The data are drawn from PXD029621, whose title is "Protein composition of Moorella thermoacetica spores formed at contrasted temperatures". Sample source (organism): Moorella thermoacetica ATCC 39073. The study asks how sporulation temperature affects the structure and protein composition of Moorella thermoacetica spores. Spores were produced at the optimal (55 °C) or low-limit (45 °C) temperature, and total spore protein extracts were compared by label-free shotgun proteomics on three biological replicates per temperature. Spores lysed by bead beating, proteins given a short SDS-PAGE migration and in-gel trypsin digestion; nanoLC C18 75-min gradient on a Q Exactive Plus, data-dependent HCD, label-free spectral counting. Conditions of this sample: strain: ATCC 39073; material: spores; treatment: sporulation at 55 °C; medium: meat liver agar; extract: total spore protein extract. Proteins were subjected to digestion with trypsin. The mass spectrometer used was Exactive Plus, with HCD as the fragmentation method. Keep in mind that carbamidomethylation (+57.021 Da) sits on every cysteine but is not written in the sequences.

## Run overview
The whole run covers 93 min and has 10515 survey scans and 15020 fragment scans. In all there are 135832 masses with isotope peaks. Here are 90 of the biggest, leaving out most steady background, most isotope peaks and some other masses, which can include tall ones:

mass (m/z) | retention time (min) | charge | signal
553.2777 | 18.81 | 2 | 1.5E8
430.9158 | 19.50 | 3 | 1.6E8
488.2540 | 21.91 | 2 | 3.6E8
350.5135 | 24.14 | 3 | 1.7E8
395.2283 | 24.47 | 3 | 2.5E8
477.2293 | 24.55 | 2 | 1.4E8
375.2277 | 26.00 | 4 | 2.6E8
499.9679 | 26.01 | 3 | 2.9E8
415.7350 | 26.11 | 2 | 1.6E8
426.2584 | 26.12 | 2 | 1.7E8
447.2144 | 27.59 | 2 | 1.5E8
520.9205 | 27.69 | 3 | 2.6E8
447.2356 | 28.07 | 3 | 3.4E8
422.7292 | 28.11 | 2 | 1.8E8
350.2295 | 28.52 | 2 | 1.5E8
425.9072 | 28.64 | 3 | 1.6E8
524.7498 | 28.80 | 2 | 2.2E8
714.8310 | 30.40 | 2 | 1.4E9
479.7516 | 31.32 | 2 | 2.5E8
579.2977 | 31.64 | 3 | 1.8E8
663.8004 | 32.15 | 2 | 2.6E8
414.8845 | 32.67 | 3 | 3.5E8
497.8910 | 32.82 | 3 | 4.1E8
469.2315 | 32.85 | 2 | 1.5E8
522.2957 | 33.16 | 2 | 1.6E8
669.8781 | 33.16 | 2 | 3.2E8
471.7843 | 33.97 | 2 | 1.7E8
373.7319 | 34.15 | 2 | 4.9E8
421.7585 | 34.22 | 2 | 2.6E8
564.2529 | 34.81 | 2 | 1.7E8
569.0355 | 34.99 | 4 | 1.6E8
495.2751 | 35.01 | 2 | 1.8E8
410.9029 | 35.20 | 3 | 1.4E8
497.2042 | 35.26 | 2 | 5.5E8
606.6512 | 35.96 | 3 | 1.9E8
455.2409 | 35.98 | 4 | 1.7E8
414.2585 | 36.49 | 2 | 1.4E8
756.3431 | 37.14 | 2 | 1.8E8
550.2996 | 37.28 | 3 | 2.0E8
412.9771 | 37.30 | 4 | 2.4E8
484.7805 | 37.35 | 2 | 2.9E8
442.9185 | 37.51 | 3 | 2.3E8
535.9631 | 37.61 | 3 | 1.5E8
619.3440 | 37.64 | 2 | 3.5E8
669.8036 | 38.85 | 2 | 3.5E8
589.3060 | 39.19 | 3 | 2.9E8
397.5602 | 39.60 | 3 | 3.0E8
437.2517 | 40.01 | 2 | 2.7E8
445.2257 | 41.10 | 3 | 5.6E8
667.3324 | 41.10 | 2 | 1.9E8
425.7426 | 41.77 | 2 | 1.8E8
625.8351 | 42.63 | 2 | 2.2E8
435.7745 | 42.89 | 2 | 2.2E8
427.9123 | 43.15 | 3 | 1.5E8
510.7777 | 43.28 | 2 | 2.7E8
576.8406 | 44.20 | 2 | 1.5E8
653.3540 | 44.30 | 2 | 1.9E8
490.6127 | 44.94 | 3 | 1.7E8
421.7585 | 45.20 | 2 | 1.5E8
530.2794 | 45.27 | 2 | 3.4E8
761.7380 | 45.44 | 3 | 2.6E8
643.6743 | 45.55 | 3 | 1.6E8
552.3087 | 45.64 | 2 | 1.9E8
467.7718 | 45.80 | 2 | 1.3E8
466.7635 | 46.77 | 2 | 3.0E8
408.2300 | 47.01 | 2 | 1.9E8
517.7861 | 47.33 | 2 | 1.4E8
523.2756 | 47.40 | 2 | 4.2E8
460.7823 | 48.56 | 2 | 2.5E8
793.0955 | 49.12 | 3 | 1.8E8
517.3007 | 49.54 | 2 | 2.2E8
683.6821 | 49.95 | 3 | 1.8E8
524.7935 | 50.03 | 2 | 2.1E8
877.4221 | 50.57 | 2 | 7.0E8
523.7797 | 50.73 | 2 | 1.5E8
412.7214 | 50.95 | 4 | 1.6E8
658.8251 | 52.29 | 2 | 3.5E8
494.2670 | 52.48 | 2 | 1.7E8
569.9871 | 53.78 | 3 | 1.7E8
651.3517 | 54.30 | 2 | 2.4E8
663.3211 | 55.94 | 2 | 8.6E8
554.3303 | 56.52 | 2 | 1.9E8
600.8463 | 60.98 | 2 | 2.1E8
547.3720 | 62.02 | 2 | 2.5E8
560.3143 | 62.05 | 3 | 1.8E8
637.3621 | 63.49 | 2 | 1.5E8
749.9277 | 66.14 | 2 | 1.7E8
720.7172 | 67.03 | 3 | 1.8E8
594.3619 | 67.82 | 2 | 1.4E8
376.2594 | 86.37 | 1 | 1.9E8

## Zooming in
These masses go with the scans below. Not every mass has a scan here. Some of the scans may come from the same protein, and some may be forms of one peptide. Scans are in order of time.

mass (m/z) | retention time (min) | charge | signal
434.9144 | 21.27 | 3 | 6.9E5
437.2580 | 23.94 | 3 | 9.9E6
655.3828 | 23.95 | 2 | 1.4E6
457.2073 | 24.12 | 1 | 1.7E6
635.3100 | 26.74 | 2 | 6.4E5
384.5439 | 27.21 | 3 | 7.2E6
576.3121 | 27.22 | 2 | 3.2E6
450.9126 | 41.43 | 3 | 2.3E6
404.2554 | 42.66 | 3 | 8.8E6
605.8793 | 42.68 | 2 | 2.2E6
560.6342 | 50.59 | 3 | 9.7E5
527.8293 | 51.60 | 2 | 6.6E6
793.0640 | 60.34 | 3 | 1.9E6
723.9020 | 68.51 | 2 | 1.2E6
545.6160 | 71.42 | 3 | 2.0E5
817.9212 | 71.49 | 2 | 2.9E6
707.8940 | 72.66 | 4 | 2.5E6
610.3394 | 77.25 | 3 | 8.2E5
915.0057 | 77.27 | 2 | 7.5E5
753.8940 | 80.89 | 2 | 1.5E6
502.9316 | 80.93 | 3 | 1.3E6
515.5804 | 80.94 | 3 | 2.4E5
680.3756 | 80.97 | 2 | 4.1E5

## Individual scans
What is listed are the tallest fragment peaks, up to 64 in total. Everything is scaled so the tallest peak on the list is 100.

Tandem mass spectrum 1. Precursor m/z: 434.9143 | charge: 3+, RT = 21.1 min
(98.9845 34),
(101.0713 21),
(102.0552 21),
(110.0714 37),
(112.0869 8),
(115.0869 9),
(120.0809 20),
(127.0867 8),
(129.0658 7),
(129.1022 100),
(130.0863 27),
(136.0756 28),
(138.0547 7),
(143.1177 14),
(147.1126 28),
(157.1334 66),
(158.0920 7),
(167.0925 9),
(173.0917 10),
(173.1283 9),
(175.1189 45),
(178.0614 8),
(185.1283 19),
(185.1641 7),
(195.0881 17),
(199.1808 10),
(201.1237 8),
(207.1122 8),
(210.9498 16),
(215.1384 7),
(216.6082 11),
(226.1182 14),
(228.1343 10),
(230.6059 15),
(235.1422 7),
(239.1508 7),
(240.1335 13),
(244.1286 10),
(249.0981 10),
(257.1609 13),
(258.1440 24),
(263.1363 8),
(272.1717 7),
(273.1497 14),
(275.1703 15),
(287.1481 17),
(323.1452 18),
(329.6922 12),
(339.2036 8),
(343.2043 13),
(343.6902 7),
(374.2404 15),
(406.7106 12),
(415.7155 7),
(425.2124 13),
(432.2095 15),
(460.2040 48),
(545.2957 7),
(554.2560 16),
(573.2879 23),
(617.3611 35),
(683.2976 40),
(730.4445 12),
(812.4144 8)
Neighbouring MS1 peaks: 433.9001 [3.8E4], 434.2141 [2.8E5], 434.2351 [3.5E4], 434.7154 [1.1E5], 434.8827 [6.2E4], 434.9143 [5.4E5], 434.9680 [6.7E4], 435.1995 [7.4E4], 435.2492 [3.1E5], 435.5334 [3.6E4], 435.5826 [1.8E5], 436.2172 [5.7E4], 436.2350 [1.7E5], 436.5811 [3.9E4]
Leading candidate: GHQHLIGSVVQK (99%)
Source protein: Riboflavin biosynthesis protein (Moth_1054, Q2RJM1)
Ion assignments: y1 +K = 147.1126 | y2 +Q = 275.1703 | y3 +V = 374.2404 | y6 +GSV = 617.3611 | y7 +I = 730.4445 | b2 +GH = 195.0881 | b3 +Q = 323.1452 | b4 +H = 460.2040 | b4(2+) = 230.6059 | b5 +L = 573.2879 | b5(2+) = 287.1481 | b6(2+) +I = 343.6902 | b8(2+) +GS = 415.7155 | y1-H2O = 129.1022 | y1-NH3 = 130.0863 | y2-H2O = 257.1609 | y2-NH3 = 258.1440 | b8-H2O = 812.4144 | b8-H2O(2+) = 406.7106 | a2 = 167.0925 | a4 = 432.2095 | a5 = 545.2957 | int. GSV-H2O = 226.1182 | int. GSV = 244.1286 | immonium Q = 101.0713 | immonium H = 110.0714

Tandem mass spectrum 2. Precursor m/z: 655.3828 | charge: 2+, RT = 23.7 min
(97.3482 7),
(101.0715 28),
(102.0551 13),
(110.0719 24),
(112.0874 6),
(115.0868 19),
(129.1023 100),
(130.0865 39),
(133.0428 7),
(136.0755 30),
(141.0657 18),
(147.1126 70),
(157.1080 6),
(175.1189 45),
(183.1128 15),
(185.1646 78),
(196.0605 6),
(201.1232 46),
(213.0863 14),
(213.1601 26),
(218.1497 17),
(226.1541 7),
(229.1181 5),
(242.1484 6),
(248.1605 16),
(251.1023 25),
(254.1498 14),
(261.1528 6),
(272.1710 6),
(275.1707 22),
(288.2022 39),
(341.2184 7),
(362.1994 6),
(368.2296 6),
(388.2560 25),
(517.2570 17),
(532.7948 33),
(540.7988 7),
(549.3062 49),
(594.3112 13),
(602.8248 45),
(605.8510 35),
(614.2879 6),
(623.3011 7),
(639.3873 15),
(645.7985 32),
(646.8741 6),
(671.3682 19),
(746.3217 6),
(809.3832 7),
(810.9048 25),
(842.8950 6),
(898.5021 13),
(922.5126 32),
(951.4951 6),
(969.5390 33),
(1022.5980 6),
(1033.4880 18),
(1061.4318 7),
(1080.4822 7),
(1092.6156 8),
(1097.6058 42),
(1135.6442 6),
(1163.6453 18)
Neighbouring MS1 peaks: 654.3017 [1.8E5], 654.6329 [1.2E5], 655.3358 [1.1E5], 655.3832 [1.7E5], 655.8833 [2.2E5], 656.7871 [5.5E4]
Leading candidate: VIQAARPGEIGAK (99%)
Source protein: LUD domain-containing protein (Moth_2306, Q2RG46)
Ion assignments: y1 +K = 147.1126 | y2 +A = 218.1497 | y3 +G = 275.1707 | y4 +I = 388.2560 | y7 +PGE = 671.3682 | y9 +AR = 898.5021 | y10 +A = 969.5390 | y11 +Q = 1097.6058 | y11(2+) = 549.3062 | y12(2+) +I = 605.8510 | b2 +VI = 213.1601 | b3 +Q = 341.2184 | b6 +AAR = 639.3873 | b9 +PGE = 922.5126 | b11 +IG = 1092.6156 | b12 +A = 1163.6453 | y1-H2O = 129.1023 | y1-NH3 = 130.0865 | y2-NH3 = 201.1232 | y11-NH3(2+) = 540.7988 | a2 = 185.1646 | precursor-NH3(2+) = 646.8741 | int. IQ = 242.1484 | immonium Q = 101.0715 | immonium E = 102.0551 | immonium R-NH3 = 112.0874

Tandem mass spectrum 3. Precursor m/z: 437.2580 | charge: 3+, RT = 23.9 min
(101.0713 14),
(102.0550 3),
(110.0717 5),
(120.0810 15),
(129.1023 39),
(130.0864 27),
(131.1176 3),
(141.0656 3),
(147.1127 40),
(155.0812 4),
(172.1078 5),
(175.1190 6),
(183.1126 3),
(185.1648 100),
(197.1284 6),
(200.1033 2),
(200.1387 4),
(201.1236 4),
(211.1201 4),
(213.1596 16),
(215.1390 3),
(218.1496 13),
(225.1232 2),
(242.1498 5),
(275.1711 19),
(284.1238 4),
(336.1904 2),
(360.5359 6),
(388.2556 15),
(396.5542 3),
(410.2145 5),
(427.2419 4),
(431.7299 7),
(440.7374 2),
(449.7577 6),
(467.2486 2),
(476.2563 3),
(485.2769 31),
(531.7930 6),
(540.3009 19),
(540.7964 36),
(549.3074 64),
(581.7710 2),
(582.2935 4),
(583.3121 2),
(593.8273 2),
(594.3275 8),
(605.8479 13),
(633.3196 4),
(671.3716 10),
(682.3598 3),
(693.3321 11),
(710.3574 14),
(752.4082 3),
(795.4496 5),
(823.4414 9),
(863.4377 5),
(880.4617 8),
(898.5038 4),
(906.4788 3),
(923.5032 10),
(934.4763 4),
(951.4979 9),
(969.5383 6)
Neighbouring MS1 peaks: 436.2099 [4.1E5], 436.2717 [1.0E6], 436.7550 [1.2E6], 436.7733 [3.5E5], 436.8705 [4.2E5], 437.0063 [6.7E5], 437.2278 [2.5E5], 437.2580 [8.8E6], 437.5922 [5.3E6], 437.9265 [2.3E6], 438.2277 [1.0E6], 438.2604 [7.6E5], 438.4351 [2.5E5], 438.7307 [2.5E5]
Same neutral mass as scan 2, at another charge and at about the same time. Shared peaks include that scan's y2, y3, y4, y7, y9, y10, y11(2+) and y12(2+).
Leading candidate: VIQAARPGEIGAK (99%)
Source protein: LUD domain-containing protein (Moth_2306, Q2RG46)
Ion assignments: y1 +K = 147.1127 | y2 +A = 218.1496 | y3 +G = 275.1711 | y4 +I = 388.2556 | y7 +PGE = 671.3716 | y7(2+) = 336.1904 | y9 +AR = 898.5038 | y9(2+) = 449.7577 | y10 +A = 969.5383 | y10(2+) = 485.2769 | y11(2+) +Q = 549.3074 | y12(2+) +I = 605.8479 | b2 +VI = 213.1596 | y1-H2O = 129.1023 | y1-NH3 = 130.0864 | y2-H2O = 200.1387 | y2-NH3 = 201.1236 | y11-H2O(2+) = 540.3009 | y11-NH3(2+) = 540.7964 | a2 = 185.1648 | int. PG = 155.0812 | int. QA-CO = 172.1078 | int. QA = 200.1033 | int. IQ = 242.1498 | int. PGE = 284.1238 | int. QAAR = 427.2419 | immonium Q = 101.0713 | immonium E = 102.0550

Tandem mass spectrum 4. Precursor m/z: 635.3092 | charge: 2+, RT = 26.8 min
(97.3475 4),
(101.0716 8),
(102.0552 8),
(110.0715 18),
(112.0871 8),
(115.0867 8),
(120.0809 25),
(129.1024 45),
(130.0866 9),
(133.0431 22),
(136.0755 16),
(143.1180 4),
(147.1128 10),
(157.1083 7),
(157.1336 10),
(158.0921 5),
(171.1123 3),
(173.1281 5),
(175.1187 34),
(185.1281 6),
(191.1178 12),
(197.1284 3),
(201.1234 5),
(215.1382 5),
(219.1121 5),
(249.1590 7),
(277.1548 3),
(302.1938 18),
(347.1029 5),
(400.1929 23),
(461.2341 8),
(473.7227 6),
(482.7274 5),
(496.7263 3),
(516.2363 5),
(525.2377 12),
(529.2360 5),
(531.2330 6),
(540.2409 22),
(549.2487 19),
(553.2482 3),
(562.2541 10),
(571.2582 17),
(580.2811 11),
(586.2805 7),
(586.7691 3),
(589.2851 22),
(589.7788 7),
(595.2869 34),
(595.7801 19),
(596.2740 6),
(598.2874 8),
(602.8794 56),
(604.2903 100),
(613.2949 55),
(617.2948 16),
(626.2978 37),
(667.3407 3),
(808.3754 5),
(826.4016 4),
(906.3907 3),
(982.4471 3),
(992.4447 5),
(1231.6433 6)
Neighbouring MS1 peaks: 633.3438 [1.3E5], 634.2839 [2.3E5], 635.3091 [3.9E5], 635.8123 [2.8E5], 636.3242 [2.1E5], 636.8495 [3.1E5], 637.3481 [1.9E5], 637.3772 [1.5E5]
Leading candidate: TGERVNM[Oxidation]HPGR (30%)
Source protein: Acetyl-coenzyme A synthetase (Moth_2170, Q2RGI0), if the peptide is right
Ion assignments: y1 +R = 175.1187 | y5 = 613.2949 | y7 +VN = 826.4016 | y1-H2O = 157.1083 | y1-NH3 = 158.0921 | precursor-H2O(2+) = 626.2978 | immonium E = 102.0552 | immonium H = 110.0715 | immonium R-NH3 = 112.0871

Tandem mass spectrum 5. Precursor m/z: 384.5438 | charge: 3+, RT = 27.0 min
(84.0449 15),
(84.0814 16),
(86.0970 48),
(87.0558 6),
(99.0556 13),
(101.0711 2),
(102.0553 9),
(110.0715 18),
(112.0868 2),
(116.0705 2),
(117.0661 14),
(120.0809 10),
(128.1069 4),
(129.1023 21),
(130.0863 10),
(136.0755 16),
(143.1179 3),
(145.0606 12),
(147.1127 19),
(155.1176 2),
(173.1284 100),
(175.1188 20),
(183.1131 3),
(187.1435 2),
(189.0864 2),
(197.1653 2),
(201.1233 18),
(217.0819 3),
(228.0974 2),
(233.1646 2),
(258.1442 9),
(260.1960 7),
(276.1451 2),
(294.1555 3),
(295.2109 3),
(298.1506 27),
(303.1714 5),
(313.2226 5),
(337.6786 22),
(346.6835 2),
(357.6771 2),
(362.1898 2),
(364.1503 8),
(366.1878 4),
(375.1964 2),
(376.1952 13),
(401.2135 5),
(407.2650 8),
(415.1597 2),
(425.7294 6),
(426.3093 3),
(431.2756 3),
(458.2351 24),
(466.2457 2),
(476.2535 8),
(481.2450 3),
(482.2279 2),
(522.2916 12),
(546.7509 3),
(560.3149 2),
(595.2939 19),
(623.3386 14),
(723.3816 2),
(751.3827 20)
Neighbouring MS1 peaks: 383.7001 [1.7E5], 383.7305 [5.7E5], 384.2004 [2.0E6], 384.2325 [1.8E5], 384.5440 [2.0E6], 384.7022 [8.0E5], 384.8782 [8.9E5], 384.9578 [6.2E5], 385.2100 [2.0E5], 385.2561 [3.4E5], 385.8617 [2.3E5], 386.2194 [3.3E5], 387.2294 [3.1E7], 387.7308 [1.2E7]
Leading candidate: SLTVGVHGPER (99%)
Source protein: LUD domain-containing protein (Moth_2306, Q2RG46)
Ion assignments: y1 +R = 175.1188 | y3 +PE = 401.2135 | y4 +G = 458.2351 | y5 +H = 595.2939 | y5(2+) = 298.1506 | y7 +GV = 751.3827 | y7(2+) = 376.1952 | y8(2+) +V = 425.7294 | y9(2+) +T = 476.2535 | b2 +SL = 201.1233 | b2-H2O = 183.1131 | a2 = 173.1284 | int. TVG = 258.1442 | int. GVH = 294.1555 | immonium E-H2O = 84.0449 | immonium L/I = 86.0970 | immonium E = 102.0553 | immonium H = 110.0715 | immonium R-NH3 = 112.0868

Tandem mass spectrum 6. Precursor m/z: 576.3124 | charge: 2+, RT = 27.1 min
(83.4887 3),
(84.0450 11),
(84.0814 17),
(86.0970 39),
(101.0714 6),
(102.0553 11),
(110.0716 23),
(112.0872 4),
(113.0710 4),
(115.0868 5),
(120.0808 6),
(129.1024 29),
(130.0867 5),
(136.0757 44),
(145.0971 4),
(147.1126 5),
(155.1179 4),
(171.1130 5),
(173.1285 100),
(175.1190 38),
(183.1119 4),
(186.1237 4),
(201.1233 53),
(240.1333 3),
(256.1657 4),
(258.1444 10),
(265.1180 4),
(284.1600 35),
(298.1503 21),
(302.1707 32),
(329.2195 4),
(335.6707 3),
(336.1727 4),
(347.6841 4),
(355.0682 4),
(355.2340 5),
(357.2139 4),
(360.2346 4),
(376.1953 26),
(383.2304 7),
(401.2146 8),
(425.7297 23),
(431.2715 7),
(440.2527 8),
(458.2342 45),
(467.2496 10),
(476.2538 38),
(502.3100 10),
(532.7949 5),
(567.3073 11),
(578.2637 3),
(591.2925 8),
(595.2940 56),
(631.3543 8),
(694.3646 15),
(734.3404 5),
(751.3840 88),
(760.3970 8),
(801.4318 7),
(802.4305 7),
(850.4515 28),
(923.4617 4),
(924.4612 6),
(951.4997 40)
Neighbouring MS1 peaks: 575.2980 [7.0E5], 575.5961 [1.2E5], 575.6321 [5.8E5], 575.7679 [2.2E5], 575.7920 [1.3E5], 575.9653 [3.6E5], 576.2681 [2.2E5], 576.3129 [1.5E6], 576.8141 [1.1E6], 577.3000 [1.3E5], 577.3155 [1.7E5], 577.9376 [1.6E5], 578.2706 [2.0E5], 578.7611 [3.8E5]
The same neutral mass as scan 5, at another charge and at about the same time. The peaks in common include that scan's y3, y4, y5, y5(2+), y7, y7(2+), y8(2+) and y9(2+).
Leading candidate: SLTVGVHGPER (99%)
Source protein: LUD domain-containing protein (Moth_2306, Q2RG46)
Ion assignments: y1 +R = 175.1190 | y3 +PE = 401.2146 | y4 +G = 458.2342 | y5 +H = 595.2940 | y5(2+) = 298.1503 | y6 +V = 694.3646 | y6(2+) = 347.6841 | y7 +G = 751.3840 | y7(2+) = 376.1953 | y8 +V = 850.4515 | y8(2+) = 425.7297 | y9 +T = 951.4997 | y9(2+) = 476.2538 | y10(2+) +L = 532.7949 | b2 +SL = 201.1233 | b3 +T = 302.1707 | y5-NH3 = 578.2637 | y9-H2O(2+) = 467.2496 | b2-H2O = 183.1119 | b3-H2O = 284.1600 | b4-H2O = 383.2304 | b5-H2O = 440.2527 | a2 = 173.1285 | precursor-H2O(2+) = 567.3073 | int. TVG-H2O = 240.1333 | int. VGV = 256.1657 | int. TVG = 258.1444 | int. TVGV = 357.2139 | immonium E-H2O = 84.0450 | immonium L/I = 86.0970 | immonium E = 102.0553 | immonium H = 110.0716 | immonium R-NH3 = 112.0872
Likely co-fragmented peptide: LRSM[Oxidation]SPLYEEAAGKR, charge 3, m/z 575.30; its peaks: y3 = 360.2346 | y4 = 431.2715 | y5 = 502.3100 | b5 = 591.2925 | y6 = 631.3543 | y7 = 760.3970 | b7 = 801.4318 | y8 = 923.4617

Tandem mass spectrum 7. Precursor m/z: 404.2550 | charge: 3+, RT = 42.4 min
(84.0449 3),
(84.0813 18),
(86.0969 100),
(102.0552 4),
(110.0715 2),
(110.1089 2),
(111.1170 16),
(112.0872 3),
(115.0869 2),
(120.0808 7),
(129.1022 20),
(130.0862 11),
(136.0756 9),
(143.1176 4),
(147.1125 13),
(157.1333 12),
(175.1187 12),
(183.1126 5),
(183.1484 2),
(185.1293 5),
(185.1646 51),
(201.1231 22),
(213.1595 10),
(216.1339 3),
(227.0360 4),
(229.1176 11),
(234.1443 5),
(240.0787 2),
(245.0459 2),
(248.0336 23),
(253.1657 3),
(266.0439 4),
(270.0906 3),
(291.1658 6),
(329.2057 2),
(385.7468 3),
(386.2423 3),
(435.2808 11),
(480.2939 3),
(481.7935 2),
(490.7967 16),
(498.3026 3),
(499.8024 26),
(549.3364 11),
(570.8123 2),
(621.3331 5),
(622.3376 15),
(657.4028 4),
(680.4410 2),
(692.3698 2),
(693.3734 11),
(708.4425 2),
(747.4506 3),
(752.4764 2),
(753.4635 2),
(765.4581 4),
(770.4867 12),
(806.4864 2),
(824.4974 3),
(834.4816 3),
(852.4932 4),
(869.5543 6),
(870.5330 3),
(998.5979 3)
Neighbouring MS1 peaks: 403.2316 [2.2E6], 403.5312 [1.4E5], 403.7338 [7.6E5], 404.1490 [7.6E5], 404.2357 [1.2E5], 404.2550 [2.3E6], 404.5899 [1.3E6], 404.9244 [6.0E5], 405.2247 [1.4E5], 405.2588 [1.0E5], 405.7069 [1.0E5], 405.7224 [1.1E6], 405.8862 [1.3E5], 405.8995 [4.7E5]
Leading candidate: LVEVLRPLGSK (99%)
Source protein: LUD domain-containing protein (Moth_2306, Q2RG46)
Ion assignments: y1 +K = 147.1125 | y2 +S = 234.1443 | y3 +G = 291.1658 | y6 +RPL = 657.4028 | y6(2+) = 329.2057 | y7 +L = 770.4867 | y7(2+) = 385.7468 | y8 +V = 869.5543 | y8(2+) = 435.2808 | y9 +E = 998.5979 | y9(2+) = 499.8024 | y10(2+) +V = 549.3364 | b2 +LV = 213.1595 | y1-H2O = 129.1022 | y1-NH3 = 130.0862 | y2-H2O = 216.1339 | y4-H2O = 386.2423 | y7-H2O = 752.4764 | y7-NH3 = 753.4635 | y9-H2O(2+) = 490.7967 | a2 = 185.1646 | int. VE-CO = 201.1231 | int. VE = 229.1176 | int. EVLR = 498.3026 | immonium E-H2O = 84.0449 | immonium K-NH3 = 84.0813 | immonium L/I = 86.0969 | immonium E = 102.0552 | immonium R-NH3 = 112.0872

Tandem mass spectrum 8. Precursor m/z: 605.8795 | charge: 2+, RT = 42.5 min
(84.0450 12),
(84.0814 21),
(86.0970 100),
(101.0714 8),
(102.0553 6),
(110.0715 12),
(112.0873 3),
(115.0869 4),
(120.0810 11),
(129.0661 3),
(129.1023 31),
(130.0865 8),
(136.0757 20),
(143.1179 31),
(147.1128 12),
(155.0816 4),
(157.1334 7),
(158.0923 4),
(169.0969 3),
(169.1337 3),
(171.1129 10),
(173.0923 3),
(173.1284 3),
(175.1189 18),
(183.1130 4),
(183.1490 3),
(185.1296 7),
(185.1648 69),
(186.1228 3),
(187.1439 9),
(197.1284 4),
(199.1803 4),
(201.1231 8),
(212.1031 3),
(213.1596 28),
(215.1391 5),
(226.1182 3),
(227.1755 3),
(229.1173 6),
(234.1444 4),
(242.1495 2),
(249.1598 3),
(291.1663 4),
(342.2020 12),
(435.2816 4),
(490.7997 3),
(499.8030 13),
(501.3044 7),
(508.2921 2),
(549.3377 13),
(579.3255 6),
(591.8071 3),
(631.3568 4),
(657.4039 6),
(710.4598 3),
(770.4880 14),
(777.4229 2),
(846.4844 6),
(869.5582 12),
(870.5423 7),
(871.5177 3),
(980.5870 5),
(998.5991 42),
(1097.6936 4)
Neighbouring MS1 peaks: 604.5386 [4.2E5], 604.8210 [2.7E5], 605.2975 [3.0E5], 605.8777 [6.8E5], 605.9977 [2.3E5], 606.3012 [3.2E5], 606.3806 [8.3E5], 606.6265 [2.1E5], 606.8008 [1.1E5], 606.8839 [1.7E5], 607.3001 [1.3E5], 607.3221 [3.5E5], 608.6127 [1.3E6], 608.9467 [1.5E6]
The same neutral mass as scan 7, in a different charge state and at about the same time. Shared peaks include that scan's y3, y6, y7, y8, y8(2+), y9, y9(2+) and y10(2+).
Leading candidate: LVEVLRPLGSK (99%)
Source protein: LUD domain-containing protein (Moth_2306, Q2RG46)
Ion assignments: y1 +K = 147.1128 | y2 +S = 234.1444 | y3 +G = 291.1663 | y5 +PL = 501.3044 | y6 +R = 657.4039 | y7 +L = 770.4880 | y8 +V = 869.5582 | y8(2+) = 435.2816 | y9 +E = 998.5991 | y9(2+) = 499.8030 | y10(2+) +V = 549.3377 | b2 +LV = 213.1596 | b3 +E = 342.2020 | b6 +VLR = 710.4598 | y1-H2O = 129.1023 | y1-NH3 = 130.0865 | y5-H2O(2+) = 242.1495 | y9-H2O = 980.5870 | y9-H2O(2+) = 490.7997 | a2 = 185.1648 | int. LG-CO = 143.1179 | int. LG = 171.1129 | int. VE-CO = 201.1231 | int. VE = 229.1173 | immonium E-H2O = 84.0450 | immonium K-NH3 = 84.0814 | immonium L/I = 86.0970 | immonium E = 102.0553 | immonium R-NH3 = 112.0873

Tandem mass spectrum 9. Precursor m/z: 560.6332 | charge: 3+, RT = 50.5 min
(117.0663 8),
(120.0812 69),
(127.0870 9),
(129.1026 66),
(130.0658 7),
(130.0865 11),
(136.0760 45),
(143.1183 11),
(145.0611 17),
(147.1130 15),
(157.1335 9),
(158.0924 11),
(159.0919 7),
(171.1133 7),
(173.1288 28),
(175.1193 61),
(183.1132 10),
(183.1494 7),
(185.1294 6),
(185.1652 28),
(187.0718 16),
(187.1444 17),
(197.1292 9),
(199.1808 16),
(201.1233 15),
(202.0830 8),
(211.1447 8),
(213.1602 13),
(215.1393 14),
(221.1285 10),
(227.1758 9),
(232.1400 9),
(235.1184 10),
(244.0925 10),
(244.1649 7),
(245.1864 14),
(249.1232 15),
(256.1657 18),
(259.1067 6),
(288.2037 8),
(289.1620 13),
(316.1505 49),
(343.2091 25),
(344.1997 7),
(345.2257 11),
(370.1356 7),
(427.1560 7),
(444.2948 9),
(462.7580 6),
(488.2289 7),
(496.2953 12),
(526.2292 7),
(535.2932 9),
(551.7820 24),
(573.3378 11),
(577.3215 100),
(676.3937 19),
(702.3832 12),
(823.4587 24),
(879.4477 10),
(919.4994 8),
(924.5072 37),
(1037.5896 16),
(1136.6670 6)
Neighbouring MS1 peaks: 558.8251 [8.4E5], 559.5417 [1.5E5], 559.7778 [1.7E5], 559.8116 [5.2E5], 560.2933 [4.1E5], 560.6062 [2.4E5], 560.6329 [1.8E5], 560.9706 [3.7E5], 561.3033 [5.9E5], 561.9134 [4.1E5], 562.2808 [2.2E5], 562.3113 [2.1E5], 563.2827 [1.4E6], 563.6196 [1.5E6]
Leading candidate: SGGGEGVVITFVPHPAR (99%)
Source protein: Riboflavin biosynthesis protein (Moth_1054, Q2RJM1)
Ion assignments: y1 +R = 175.1193 | y3 +PA = 343.2091 | y5 +PH = 577.3215 | y5(2+) = 289.1620 | y6 +V = 676.3937 | y7 +F = 823.4587 | y8 +T = 924.5072 | y8(2+) = 462.7580 | y9 +I = 1037.5896 | y10 +V = 1136.6670 | b2 +SG = 145.0611 | b3 +G = 202.0830 | b4 +G = 259.1067 | y1-NH3 = 158.0924 | b5-H2O = 370.1356 | b6-H2O = 427.1560 | b7-H2O = 526.2292 | a2 = 117.0663 | int. VI-CO = 185.1652 | int. GE = 187.0718 | int. IT-CO = 187.1444 | int. VP = 197.1292 | int. VI = 213.1602 | int. IT = 215.1393 | int. TF-CO = 221.1285 | int. PH = 235.1184 | int. GGE = 244.0925 | int. TF = 249.1232 | int. GVV = 256.1657 | int. FVP = 344.1997 | immonium F = 120.0812

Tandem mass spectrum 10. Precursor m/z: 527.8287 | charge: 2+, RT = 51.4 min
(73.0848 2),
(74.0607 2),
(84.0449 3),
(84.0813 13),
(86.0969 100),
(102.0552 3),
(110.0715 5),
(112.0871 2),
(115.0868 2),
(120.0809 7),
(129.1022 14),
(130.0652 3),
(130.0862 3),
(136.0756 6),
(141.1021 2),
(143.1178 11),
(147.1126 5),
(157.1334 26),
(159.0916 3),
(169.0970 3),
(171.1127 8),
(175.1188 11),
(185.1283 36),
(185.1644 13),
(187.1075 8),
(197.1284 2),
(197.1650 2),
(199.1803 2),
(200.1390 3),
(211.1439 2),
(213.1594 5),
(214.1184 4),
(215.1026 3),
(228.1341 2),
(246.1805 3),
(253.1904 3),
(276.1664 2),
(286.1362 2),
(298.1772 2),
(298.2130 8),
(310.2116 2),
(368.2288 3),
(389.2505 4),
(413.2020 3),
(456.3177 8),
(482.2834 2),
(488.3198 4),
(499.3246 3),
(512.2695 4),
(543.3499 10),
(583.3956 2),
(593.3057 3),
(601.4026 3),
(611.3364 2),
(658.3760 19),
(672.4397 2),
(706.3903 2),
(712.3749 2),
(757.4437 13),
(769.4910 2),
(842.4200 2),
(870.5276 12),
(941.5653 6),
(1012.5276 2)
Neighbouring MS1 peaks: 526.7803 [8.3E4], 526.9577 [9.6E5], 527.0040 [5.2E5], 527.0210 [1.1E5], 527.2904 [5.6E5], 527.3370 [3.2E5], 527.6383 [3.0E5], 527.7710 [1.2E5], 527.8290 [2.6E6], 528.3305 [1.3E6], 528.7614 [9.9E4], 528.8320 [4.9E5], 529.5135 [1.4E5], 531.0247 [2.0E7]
Leading candidate: IALVDSPLVK (99%)
Source protein: LUD domain-containing protein (Moth_2306, Q2RG46)
Ion assignments: y1 +K = 147.1126 | y2 +V = 246.1805 | y4 +PL = 456.3177 | y5 +S = 543.3499 | y6 +D = 658.3760 | y7 +V = 757.4437 | y8 +L = 870.5276 | y9 +A = 941.5653 | b2 +IA = 185.1283 | b3 +L = 298.2130 | y1-H2O = 129.1022 | y1-NH3 = 130.0862 | a2 = 157.1334 | int. LV-CO = 185.1644 | int. VD-CO = 187.1075 | int. PL = 211.1439 | int. LV = 213.1594 | int. VD = 215.1026 | int. SPL = 298.1772 | int. PLV = 310.2116 | int. DSPL = 413.2020 | immonium K-NH3 = 84.0813 | immonium L/I = 86.0969

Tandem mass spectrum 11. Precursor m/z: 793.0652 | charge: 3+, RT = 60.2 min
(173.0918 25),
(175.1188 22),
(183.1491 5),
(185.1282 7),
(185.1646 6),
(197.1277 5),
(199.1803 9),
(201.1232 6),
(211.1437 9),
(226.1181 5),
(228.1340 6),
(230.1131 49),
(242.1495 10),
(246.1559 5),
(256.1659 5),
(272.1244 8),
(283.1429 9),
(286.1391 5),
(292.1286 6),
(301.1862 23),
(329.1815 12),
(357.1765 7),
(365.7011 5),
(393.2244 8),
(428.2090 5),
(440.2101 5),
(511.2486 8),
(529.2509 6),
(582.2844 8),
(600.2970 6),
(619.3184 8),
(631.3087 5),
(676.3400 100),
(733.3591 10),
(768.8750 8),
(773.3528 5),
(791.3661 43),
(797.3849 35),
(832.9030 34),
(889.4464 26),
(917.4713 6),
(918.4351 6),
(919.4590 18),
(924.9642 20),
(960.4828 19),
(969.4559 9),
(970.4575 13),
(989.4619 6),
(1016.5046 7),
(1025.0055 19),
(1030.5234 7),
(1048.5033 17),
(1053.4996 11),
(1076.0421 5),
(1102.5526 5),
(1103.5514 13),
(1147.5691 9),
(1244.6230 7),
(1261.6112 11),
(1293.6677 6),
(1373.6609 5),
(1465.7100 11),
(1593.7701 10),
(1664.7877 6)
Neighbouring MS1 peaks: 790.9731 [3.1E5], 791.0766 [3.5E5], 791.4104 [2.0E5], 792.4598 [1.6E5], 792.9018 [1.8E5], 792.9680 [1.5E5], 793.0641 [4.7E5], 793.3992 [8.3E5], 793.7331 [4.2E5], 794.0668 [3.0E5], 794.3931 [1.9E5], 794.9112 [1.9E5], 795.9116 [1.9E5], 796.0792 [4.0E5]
Leading candidate: TAGVEAALAGAGFNVEKDGPEFAR (99%)
Source protein: LUD domain-containing protein (Moth_2306, Q2RG46)
Ion assignments: y1 +R = 175.1188 | y2 +A = 246.1559 | y3 +F = 393.2244 | y5 +PE = 619.3184 | y6 +G = 676.3400 | y7 +D = 791.3661 | y8 +K = 919.4590 | y9 +E = 1048.5033 | y10 +V = 1147.5691 | y11 +N = 1261.6112 | y11(2+) = 631.3087 | y13 +GF = 1465.7100 | y13(2+) = 733.3591 | y14(2+) +A = 768.8750 | y15 +G = 1593.7701 | y15(2+) = 797.3849 | y16 +A = 1664.7877 | y16(2+) = 832.9030 | y17(2+) +L = 889.4464 | y18(2+) +A = 924.9642 | y19(2+) +A = 960.4828 | y20(2+) +E = 1025.0055 | b2 +TA = 173.0918 | b3 +G = 230.1131 | b4 +V = 329.1815 | b7 +EAA = 600.2970 | y7-H2O = 773.3528 | b5-H2O = 440.2101 | b6-H2O = 511.2486 | b7-H2O = 582.2844 | a4 = 301.1862 | int. AL = 185.1282 | int. AGV = 228.1340 | int. LAG = 242.1495 | int. AAL = 256.1659 | int. EAA = 272.1244 | int. GVE = 286.1391 | int. AGVE = 357.1765

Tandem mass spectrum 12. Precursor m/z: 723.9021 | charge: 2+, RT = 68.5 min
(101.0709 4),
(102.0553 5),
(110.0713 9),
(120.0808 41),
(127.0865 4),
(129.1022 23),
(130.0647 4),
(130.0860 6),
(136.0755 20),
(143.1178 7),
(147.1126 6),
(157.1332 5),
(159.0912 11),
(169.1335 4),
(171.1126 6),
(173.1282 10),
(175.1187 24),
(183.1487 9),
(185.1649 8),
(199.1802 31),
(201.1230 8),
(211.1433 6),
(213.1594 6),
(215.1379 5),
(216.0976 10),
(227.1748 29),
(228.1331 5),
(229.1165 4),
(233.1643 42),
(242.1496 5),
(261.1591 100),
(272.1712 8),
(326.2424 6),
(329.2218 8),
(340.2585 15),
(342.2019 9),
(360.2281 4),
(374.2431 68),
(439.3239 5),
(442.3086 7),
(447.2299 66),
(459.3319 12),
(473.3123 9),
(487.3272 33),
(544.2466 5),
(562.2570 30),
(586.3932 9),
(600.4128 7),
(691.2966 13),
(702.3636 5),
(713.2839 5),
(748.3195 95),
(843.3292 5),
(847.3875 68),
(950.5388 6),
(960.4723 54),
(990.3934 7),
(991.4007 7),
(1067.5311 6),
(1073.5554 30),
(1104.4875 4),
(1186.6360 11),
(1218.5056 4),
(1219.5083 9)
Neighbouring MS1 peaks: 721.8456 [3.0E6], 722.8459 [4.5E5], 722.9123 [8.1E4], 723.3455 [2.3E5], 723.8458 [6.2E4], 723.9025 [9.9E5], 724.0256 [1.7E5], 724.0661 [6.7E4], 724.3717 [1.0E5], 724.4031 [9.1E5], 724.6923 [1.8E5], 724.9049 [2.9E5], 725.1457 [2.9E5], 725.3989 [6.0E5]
Leading candidate: LFIILVGEN[Deamidated]GGASR (99%)
Source protein: LUD domain-containing protein (Moth_2306, Q2RG46)
Ion assignments: y1 +R = 175.1187 | y5 = 447.2299 | y6 +N[Deamidated] = 562.2570 | y7 +E = 691.2966 | y8 +G = 748.3195 | y9 +V = 847.3875 | y10 +L = 960.4723 | y11 +I = 1073.5554 | y12 +I = 1186.6360 | b2 +LF = 261.1591 | b3 +I = 374.2431 | b4 +I = 487.3272 | b5 +L = 600.4128 | y6-H2O = 544.2466 | a2 = 233.1643 | a4 = 459.3319 | int. LV-CO = 185.1649 | int. II-CO = 199.1802 | int. LV = 213.1594 | int. GAS = 216.0976 | int. II = 227.1748 | int. ILV = 326.2424 | int. IIL = 340.2585 | int. IILV = 439.3239 | immonium E = 102.0553 | immonium F = 120.0808

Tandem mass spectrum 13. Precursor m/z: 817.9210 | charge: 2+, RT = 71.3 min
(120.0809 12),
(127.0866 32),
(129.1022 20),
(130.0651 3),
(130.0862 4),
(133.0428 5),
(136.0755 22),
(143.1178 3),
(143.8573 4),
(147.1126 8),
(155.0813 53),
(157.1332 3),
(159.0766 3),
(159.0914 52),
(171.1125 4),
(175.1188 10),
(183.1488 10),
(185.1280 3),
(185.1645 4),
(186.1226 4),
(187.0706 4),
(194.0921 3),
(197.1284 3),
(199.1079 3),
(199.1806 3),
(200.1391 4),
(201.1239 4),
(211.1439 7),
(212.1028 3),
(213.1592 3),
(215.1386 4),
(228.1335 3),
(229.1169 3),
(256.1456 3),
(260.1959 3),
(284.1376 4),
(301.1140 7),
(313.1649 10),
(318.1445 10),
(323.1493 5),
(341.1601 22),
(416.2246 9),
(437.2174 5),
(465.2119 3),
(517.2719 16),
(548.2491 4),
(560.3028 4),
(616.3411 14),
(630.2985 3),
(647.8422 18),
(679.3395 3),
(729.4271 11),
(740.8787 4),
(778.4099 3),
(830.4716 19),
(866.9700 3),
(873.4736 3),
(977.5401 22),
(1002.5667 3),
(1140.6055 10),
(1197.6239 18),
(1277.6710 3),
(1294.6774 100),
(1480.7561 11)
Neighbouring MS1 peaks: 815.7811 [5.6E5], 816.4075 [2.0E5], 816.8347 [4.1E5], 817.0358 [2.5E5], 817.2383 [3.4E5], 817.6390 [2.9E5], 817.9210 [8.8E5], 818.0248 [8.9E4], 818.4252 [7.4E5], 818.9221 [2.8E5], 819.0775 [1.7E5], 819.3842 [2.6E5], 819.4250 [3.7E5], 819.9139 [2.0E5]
Leading candidate: GPWPGYFTLVTGPSR (99%)
Source protein: LUD domain-containing protein (Moth_2306, Q2RG46)
Ion assignments: y1 +R = 175.1188 | y4 +GPS = 416.2246 | y5 +T = 517.2719 | y6 +V = 616.3411 | y7 +L = 729.4271 | y8 +T = 830.4716 | y9 +F = 977.5401 | y10 +Y = 1140.6055 | y11 +G = 1197.6239 | y12 +P = 1294.6774 | y12(2+) = 647.8422 | y13 +W = 1480.7561 | y13(2+) = 740.8787 | b2 +GP = 155.0813 | b3 +W = 341.1601 | b3-H2O = 323.1493 | a2 = 127.0866 | a3 = 313.1649 | int. TG = 159.0766 | int. LV-CO = 185.1645 | int. TL-H2O = 197.1284 | int. VT = 201.1239 | int. LV = 213.1592 | int. TL = 215.1386 | int. PW-CO = 256.1456 | int. PW = 284.1376 | int. PGY = 318.1445 | int. PGYF = 465.2119 | int. PGYFTL = 679.3395 | immonium F = 120.0809 | immonium Y = 136.0755 | immonium W = 159.0914

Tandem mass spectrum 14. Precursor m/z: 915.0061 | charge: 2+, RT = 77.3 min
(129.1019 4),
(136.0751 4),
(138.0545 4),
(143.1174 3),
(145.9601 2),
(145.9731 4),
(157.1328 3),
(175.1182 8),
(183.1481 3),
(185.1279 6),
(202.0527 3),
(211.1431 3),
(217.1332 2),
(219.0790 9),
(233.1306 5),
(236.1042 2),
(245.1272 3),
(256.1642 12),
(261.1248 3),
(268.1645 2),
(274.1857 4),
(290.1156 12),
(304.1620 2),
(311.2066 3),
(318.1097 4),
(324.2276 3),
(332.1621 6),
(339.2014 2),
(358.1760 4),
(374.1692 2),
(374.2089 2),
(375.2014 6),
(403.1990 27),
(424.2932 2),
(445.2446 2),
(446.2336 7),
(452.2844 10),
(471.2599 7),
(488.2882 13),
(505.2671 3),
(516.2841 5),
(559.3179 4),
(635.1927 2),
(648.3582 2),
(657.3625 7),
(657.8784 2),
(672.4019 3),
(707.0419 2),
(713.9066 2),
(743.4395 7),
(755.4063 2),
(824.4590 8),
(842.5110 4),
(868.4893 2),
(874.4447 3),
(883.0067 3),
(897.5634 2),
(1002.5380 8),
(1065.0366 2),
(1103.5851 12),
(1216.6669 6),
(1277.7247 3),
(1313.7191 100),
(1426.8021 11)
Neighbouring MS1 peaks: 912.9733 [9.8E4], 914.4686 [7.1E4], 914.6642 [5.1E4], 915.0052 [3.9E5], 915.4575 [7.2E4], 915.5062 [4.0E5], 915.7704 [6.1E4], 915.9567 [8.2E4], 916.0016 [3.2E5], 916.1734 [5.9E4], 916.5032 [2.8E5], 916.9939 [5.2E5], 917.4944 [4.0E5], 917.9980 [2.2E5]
Leading candidate: LAAM[Oxidation]LPLTCVALLAAER (99%)
Source protein: LUD domain-containing protein (Moth_2306, Q2RG46)
Ion assignments: y1 +R = 175.1182 | y2 +E = 304.1620 | y3 +A = 375.2014 | y4 +A = 446.2336 | y5 +L = 559.3179 | y6 +L = 672.4019 | y7 +A = 743.4395 | y8 +V = 842.5110 | y9 +C = 1002.5380 | y10 +T = 1103.5851 | y11 +L = 1216.6669 | y12 +P = 1313.7191 | y12(2+) = 657.3625 | y13 +L = 1426.8021 | y13(2+) = 713.9066 | b2 +LA = 185.1279 | b3 +A = 256.1642 | b4 +M[Oxidation] = 403.1990 | b5 +L = 516.2841 | y12-H2O(2+) = 648.3582 | b4-CH4SO = 339.2014 | b5-CH4SO = 452.2844 | a2 = 157.1328 | a5 = 488.2882 | precursor-CH4SO(2+) = 883.0067 | int. LP-CO = 183.1481 | int. LP = 211.1431 | int. AM[Oxidation] = 219.0790 | int. M[Oxidation]L-CO = 233.1306 | int. M[Oxidation]L = 261.1248 | int. AAM[Oxidation] = 290.1156 | int. LPL = 324.2276 | int. AM[Oxidation]L = 332.1621 | int. M[Oxidation]LP = 358.1760 | int. M[Oxidation]LPL = 471.2599

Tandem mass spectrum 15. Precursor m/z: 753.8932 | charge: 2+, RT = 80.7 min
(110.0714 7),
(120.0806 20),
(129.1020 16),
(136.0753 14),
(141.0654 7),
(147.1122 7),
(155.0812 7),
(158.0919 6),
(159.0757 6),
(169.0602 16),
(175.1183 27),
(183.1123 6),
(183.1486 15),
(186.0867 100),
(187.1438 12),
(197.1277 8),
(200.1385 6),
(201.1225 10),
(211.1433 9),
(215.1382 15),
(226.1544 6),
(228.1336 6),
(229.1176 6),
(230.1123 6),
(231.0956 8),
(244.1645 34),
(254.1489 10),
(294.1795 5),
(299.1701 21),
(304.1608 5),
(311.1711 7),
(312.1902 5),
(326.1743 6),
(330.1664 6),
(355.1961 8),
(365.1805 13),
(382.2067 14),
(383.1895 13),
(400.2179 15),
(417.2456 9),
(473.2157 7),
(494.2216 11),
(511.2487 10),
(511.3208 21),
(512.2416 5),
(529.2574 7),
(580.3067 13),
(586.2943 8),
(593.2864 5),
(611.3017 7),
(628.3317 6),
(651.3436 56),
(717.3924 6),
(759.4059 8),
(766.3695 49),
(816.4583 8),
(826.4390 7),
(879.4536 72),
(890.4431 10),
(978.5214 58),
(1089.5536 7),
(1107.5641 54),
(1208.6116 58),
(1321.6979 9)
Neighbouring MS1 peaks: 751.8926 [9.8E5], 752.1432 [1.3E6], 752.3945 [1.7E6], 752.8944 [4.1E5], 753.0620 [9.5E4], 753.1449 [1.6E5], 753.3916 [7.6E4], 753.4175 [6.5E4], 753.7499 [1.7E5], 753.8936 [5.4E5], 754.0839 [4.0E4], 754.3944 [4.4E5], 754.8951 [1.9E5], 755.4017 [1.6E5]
Leading candidate: ANLTEVIDAYLER (99%)
Source protein: LUD domain-containing protein (Moth_2306, Q2RG46)
Ion assignments: y1 +R = 175.1183 | y2 +E = 304.1608 | y3 +L = 417.2456 | y4 +Y = 580.3067 | y5 +A = 651.3436 | y6 +D = 766.3695 | y7 +I = 879.4536 | y8 +V = 978.5214 | y9 +E = 1107.5641 | y10 +T = 1208.6116 | y11 +L = 1321.6979 | b2 +AN = 186.0867 | b3 +L = 299.1701 | b4 +T = 400.2179 | b5 +E = 529.2574 | b6 +V = 628.3317 | y9-H2O = 1089.5536 | b2-NH3 = 169.0602 | b4-H2O = 382.2067 | b4-NH3 = 383.1895 | b5-H2O = 511.2487 | b6-NH3 = 611.3017 | a2 = 158.0919 | int. LT-CO = 187.1438 | int. LT-H2O = 197.1277 | int. NL-CO = 200.1385 | int. LT = 215.1382 | int. NL = 228.1336 | int. EV = 229.1176 | int. TE = 231.0956 | int. TEV = 330.1664 | immonium Y = 136.0753
Likely co-fragmented peptide: LSAGAGFIVPITGAIMTM[Oxidation]PGLPK, charge 3, m/z 753.42; its peaks: y1 = 147.1122 | b2 = 201.1225 | y2 = 244.1645 | y5 = 511.3208 | b8 = 717.3924 | y7 = 759.4059 | b9 = 816.4583 | y8 = 890.4431

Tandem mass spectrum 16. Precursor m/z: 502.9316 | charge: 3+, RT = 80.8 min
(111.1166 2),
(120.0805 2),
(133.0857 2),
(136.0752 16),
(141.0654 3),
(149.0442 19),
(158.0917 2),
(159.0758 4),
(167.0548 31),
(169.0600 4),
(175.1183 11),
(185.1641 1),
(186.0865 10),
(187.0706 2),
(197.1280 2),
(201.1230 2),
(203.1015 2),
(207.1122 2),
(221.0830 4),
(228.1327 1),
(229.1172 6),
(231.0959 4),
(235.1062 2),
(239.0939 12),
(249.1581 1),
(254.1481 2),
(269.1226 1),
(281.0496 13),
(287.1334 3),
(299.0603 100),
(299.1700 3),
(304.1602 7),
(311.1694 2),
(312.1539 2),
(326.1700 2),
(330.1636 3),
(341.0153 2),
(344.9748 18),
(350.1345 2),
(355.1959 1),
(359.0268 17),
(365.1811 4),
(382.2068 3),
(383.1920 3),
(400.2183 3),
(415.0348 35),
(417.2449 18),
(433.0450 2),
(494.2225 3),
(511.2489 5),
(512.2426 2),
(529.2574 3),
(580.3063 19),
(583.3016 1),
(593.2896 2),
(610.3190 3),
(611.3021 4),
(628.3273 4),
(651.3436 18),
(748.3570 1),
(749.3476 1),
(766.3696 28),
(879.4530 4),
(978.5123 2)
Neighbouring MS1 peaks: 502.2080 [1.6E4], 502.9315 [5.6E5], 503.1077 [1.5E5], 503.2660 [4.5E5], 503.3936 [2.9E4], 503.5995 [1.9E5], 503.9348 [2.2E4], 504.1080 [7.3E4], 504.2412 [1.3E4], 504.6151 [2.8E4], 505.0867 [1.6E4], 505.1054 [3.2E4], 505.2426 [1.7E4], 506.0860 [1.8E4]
The same neutral mass as scan 15, at another charge and at about the same time. Shared peaks include that scan's y1, y2, y3, y4, y5, y6, y7 and y8.
Leading candidate: ANLTEVIDAYLER (99%)
Source protein: LUD domain-containing protein (Moth_2306, Q2RG46)
Ion assignments: y1 +R = 175.1183 | y2 +E = 304.1602 | y3 +L = 417.2449 | y4 +Y = 580.3063 | y5 +A = 651.3436 | y6 +D = 766.3696 | y7 +I = 879.4530 | y8 +V = 978.5123 | b2 +AN = 186.0865 | b3 +L = 299.1700 | b4 +T = 400.2183 | b5 +E = 529.2574 | b6 +V = 628.3273 | y2-NH3 = 287.1334 | y6-H2O = 748.3570 | y6-NH3 = 749.3476 | b2-NH3 = 169.0600 | b4-H2O = 382.2068 | b4-NH3 = 383.1920 | b5-H2O = 511.2489 | b6-H2O = 610.3190 | b6-NH3 = 611.3021 | a2 = 158.0917 | int. TEV-H2O = 312.1539 | int. TEV = 330.1636 | int. DAY = 350.1345 | immonium Y = 136.0752

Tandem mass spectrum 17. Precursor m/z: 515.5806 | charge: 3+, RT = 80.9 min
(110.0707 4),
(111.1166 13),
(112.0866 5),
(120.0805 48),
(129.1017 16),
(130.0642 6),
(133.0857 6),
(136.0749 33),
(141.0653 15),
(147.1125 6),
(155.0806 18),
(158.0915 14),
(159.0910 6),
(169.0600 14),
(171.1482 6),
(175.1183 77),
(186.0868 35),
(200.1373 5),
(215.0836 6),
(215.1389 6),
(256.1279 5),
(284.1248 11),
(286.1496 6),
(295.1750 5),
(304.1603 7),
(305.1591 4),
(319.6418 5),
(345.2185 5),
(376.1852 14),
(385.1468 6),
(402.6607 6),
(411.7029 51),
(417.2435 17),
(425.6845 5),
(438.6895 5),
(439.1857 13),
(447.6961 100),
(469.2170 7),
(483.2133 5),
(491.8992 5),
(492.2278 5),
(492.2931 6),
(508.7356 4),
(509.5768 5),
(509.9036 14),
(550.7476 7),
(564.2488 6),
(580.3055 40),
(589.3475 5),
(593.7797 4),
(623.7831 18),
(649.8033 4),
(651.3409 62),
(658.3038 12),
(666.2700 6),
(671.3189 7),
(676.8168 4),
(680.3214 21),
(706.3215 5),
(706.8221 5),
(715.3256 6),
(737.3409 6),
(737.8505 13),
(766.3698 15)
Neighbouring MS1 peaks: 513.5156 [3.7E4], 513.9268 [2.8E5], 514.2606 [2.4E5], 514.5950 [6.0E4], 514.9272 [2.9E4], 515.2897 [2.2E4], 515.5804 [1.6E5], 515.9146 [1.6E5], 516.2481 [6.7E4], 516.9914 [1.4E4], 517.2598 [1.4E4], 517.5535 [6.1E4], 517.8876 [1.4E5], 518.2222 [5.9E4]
Compared with scan 16, this peptide measures about 37.95 Da heavier. Shared peaks include scan 16's b2, y1, y2, y3, y4 and y5.
Leading candidate: ANLTEVIDAYLER with a calcium ion in place of two protons (+37.947 Da) (unlocalised) (90%)
Source protein: LUD domain-containing protein (Moth_2306, Q2RG46)
Ion assignments: y1 +R = 175.1183 | y2 +E = 304.1603 | y3 +L = 417.2435 | y4 +Y = 580.3055 | y5 +A = 651.3409 | y6(2+) +D[Cation:Ca] = 402.6607 | y8(2+) +VI = 508.7356 | y10(2+) +TE = 623.7831 | y11(2+) +L = 680.3214 | y12(2+) +N = 737.3409 | y12(3+) = 491.8992 | b2 +AN = 186.0868 | y2-H2O = 286.1496 | y9-H2O(2+) = 564.2488 | y11-H2O(2+) = 671.3189 | b2-NH3 = 169.0600 | a2 = 158.0915 | precursor-H2O(3+) = 509.5768 | precursor-NH3(3+) = 509.9036 | int. LT = 215.1389 | immonium R-NH3 = 112.0866 | immonium Y = 136.0749

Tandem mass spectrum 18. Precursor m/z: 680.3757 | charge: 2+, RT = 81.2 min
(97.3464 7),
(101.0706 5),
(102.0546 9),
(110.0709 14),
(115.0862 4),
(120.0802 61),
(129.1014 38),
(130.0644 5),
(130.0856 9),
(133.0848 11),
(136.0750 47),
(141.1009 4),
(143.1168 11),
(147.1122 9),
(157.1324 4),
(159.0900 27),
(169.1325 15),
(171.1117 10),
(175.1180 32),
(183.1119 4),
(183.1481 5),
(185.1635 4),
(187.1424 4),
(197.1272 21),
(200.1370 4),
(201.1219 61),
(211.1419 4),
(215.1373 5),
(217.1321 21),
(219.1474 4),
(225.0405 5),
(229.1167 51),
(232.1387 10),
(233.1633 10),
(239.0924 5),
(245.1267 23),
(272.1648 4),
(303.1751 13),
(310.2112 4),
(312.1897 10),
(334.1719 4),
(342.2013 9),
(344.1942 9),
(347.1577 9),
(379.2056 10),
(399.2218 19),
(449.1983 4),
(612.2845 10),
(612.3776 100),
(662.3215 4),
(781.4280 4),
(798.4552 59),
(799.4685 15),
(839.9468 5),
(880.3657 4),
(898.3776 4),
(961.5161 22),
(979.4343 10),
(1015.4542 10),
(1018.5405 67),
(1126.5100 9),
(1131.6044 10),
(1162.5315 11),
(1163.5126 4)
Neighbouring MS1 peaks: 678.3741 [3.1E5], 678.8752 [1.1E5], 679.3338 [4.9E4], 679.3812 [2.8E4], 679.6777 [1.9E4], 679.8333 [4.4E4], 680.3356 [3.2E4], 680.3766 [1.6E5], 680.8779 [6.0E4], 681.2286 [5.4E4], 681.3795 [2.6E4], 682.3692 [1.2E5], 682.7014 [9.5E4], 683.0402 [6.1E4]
Leading candidate: DLLGYWPVLAGR (99%)
Source protein: Riboflavin biosynthesis protein (Moth_1054, Q2RJM1)
Ion assignments: y1 +R = 175.1180 | y2 +G = 232.1387 | y3 +A = 303.1751 | y6 +PVL = 612.3776 | y7 +W = 798.4552 | y8 +Y = 961.5161 | y9 +G = 1018.5405 | b2 +DL = 229.1167 | b3 +L = 342.2013 | b4 +G = 399.2218 | y7-NH3 = 781.4280 | a2 = 201.1219 | int. LG-CO = 143.1168 | int. PV-CO = 169.1325 | int. LG = 171.1117 | int. PV = 197.1272 | int. PVL = 310.2112 | int. LGY = 334.1719 | immonium Y = 136.0750 | immonium W = 159.0900

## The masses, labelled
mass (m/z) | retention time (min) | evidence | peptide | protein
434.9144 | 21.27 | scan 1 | GHQHLIGSVVQK | Riboflavin biosynthesis protein (Q2RJM1)
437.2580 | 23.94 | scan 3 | VIQAARPGEIGAK | LUD domain-containing protein (Q2RG46)
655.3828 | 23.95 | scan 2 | VIQAARPGEIGAK | LUD domain-containing protein (Q2RG46)
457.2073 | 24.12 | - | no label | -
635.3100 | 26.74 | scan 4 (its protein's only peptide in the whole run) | TGERVNM[Oxidation]HPGR (only a guess) | Acetyl-coenzyme A synthetase (Q2RGI0), if the peptide is right (rests on one peptide)
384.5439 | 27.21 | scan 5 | SLTVGVHGPER | LUD domain-containing protein (Q2RG46)
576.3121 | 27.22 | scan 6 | SLTVGVHGPER | LUD domain-containing protein (Q2RG46)
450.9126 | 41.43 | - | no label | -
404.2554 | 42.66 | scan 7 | LVEVLRPLGSK | LUD domain-containing protein (Q2RG46)
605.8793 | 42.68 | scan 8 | LVEVLRPLGSK | LUD domain-containing protein (Q2RG46)
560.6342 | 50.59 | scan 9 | SGGGEGVVITFVPHPAR | Riboflavin biosynthesis protein (Q2RJM1)
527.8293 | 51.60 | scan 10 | IALVDSPLVK | LUD domain-containing protein (Q2RG46)
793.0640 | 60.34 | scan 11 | TAGVEAALAGAGFNVEKDGPEFAR | LUD domain-containing protein (Q2RG46)
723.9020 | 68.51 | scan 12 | LFIILVGEN[Deamidated]GGASR | LUD domain-containing protein (Q2RG46)
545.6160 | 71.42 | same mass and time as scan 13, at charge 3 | GPWPGYFTLVTGPSR | LUD domain-containing protein (Q2RG46)
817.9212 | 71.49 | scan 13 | GPWPGYFTLVTGPSR | LUD domain-containing protein (Q2RG46)
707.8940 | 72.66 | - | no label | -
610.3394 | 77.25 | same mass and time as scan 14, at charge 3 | LAAM[Oxidation]LPLTCVALLAAER | LUD domain-containing protein (Q2RG46)
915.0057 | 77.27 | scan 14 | LAAM[Oxidation]LPLTCVALLAAER | LUD domain-containing protein (Q2RG46)
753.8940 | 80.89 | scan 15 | ANLTEVIDAYLER | LUD domain-containing protein (Q2RG46)
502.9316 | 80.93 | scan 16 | ANLTEVIDAYLER | LUD domain-containing protein (Q2RG46)
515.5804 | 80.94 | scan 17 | ANLTEVIDAYLER, carrying a calcium ion in place of two protons (+37.947 Da) at an undetermined site | LUD domain-containing protein (Q2RG46)
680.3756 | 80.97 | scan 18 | DLLGYWPVLAGR | Riboflavin biosynthesis protein (Q2RJM1)

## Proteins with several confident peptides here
- Scans 1, 9 and 18: 3 peptides of Riboflavin biosynthesis protein (Moth_1054, Q2RJM1). These scans cover residues 29-40, 43-59 and 180-191 of its 320 residues.
- Scans 2, 3, 5, 6, 7, 8, 10, 11, 12, 13, 14, 15, 16 and 17: 9 peptides of LUD domain-containing protein (Moth_2306, Q2RG46). These scans cover residues 21-78, 108-124, 127-154 and 161-185 of its 187 residues.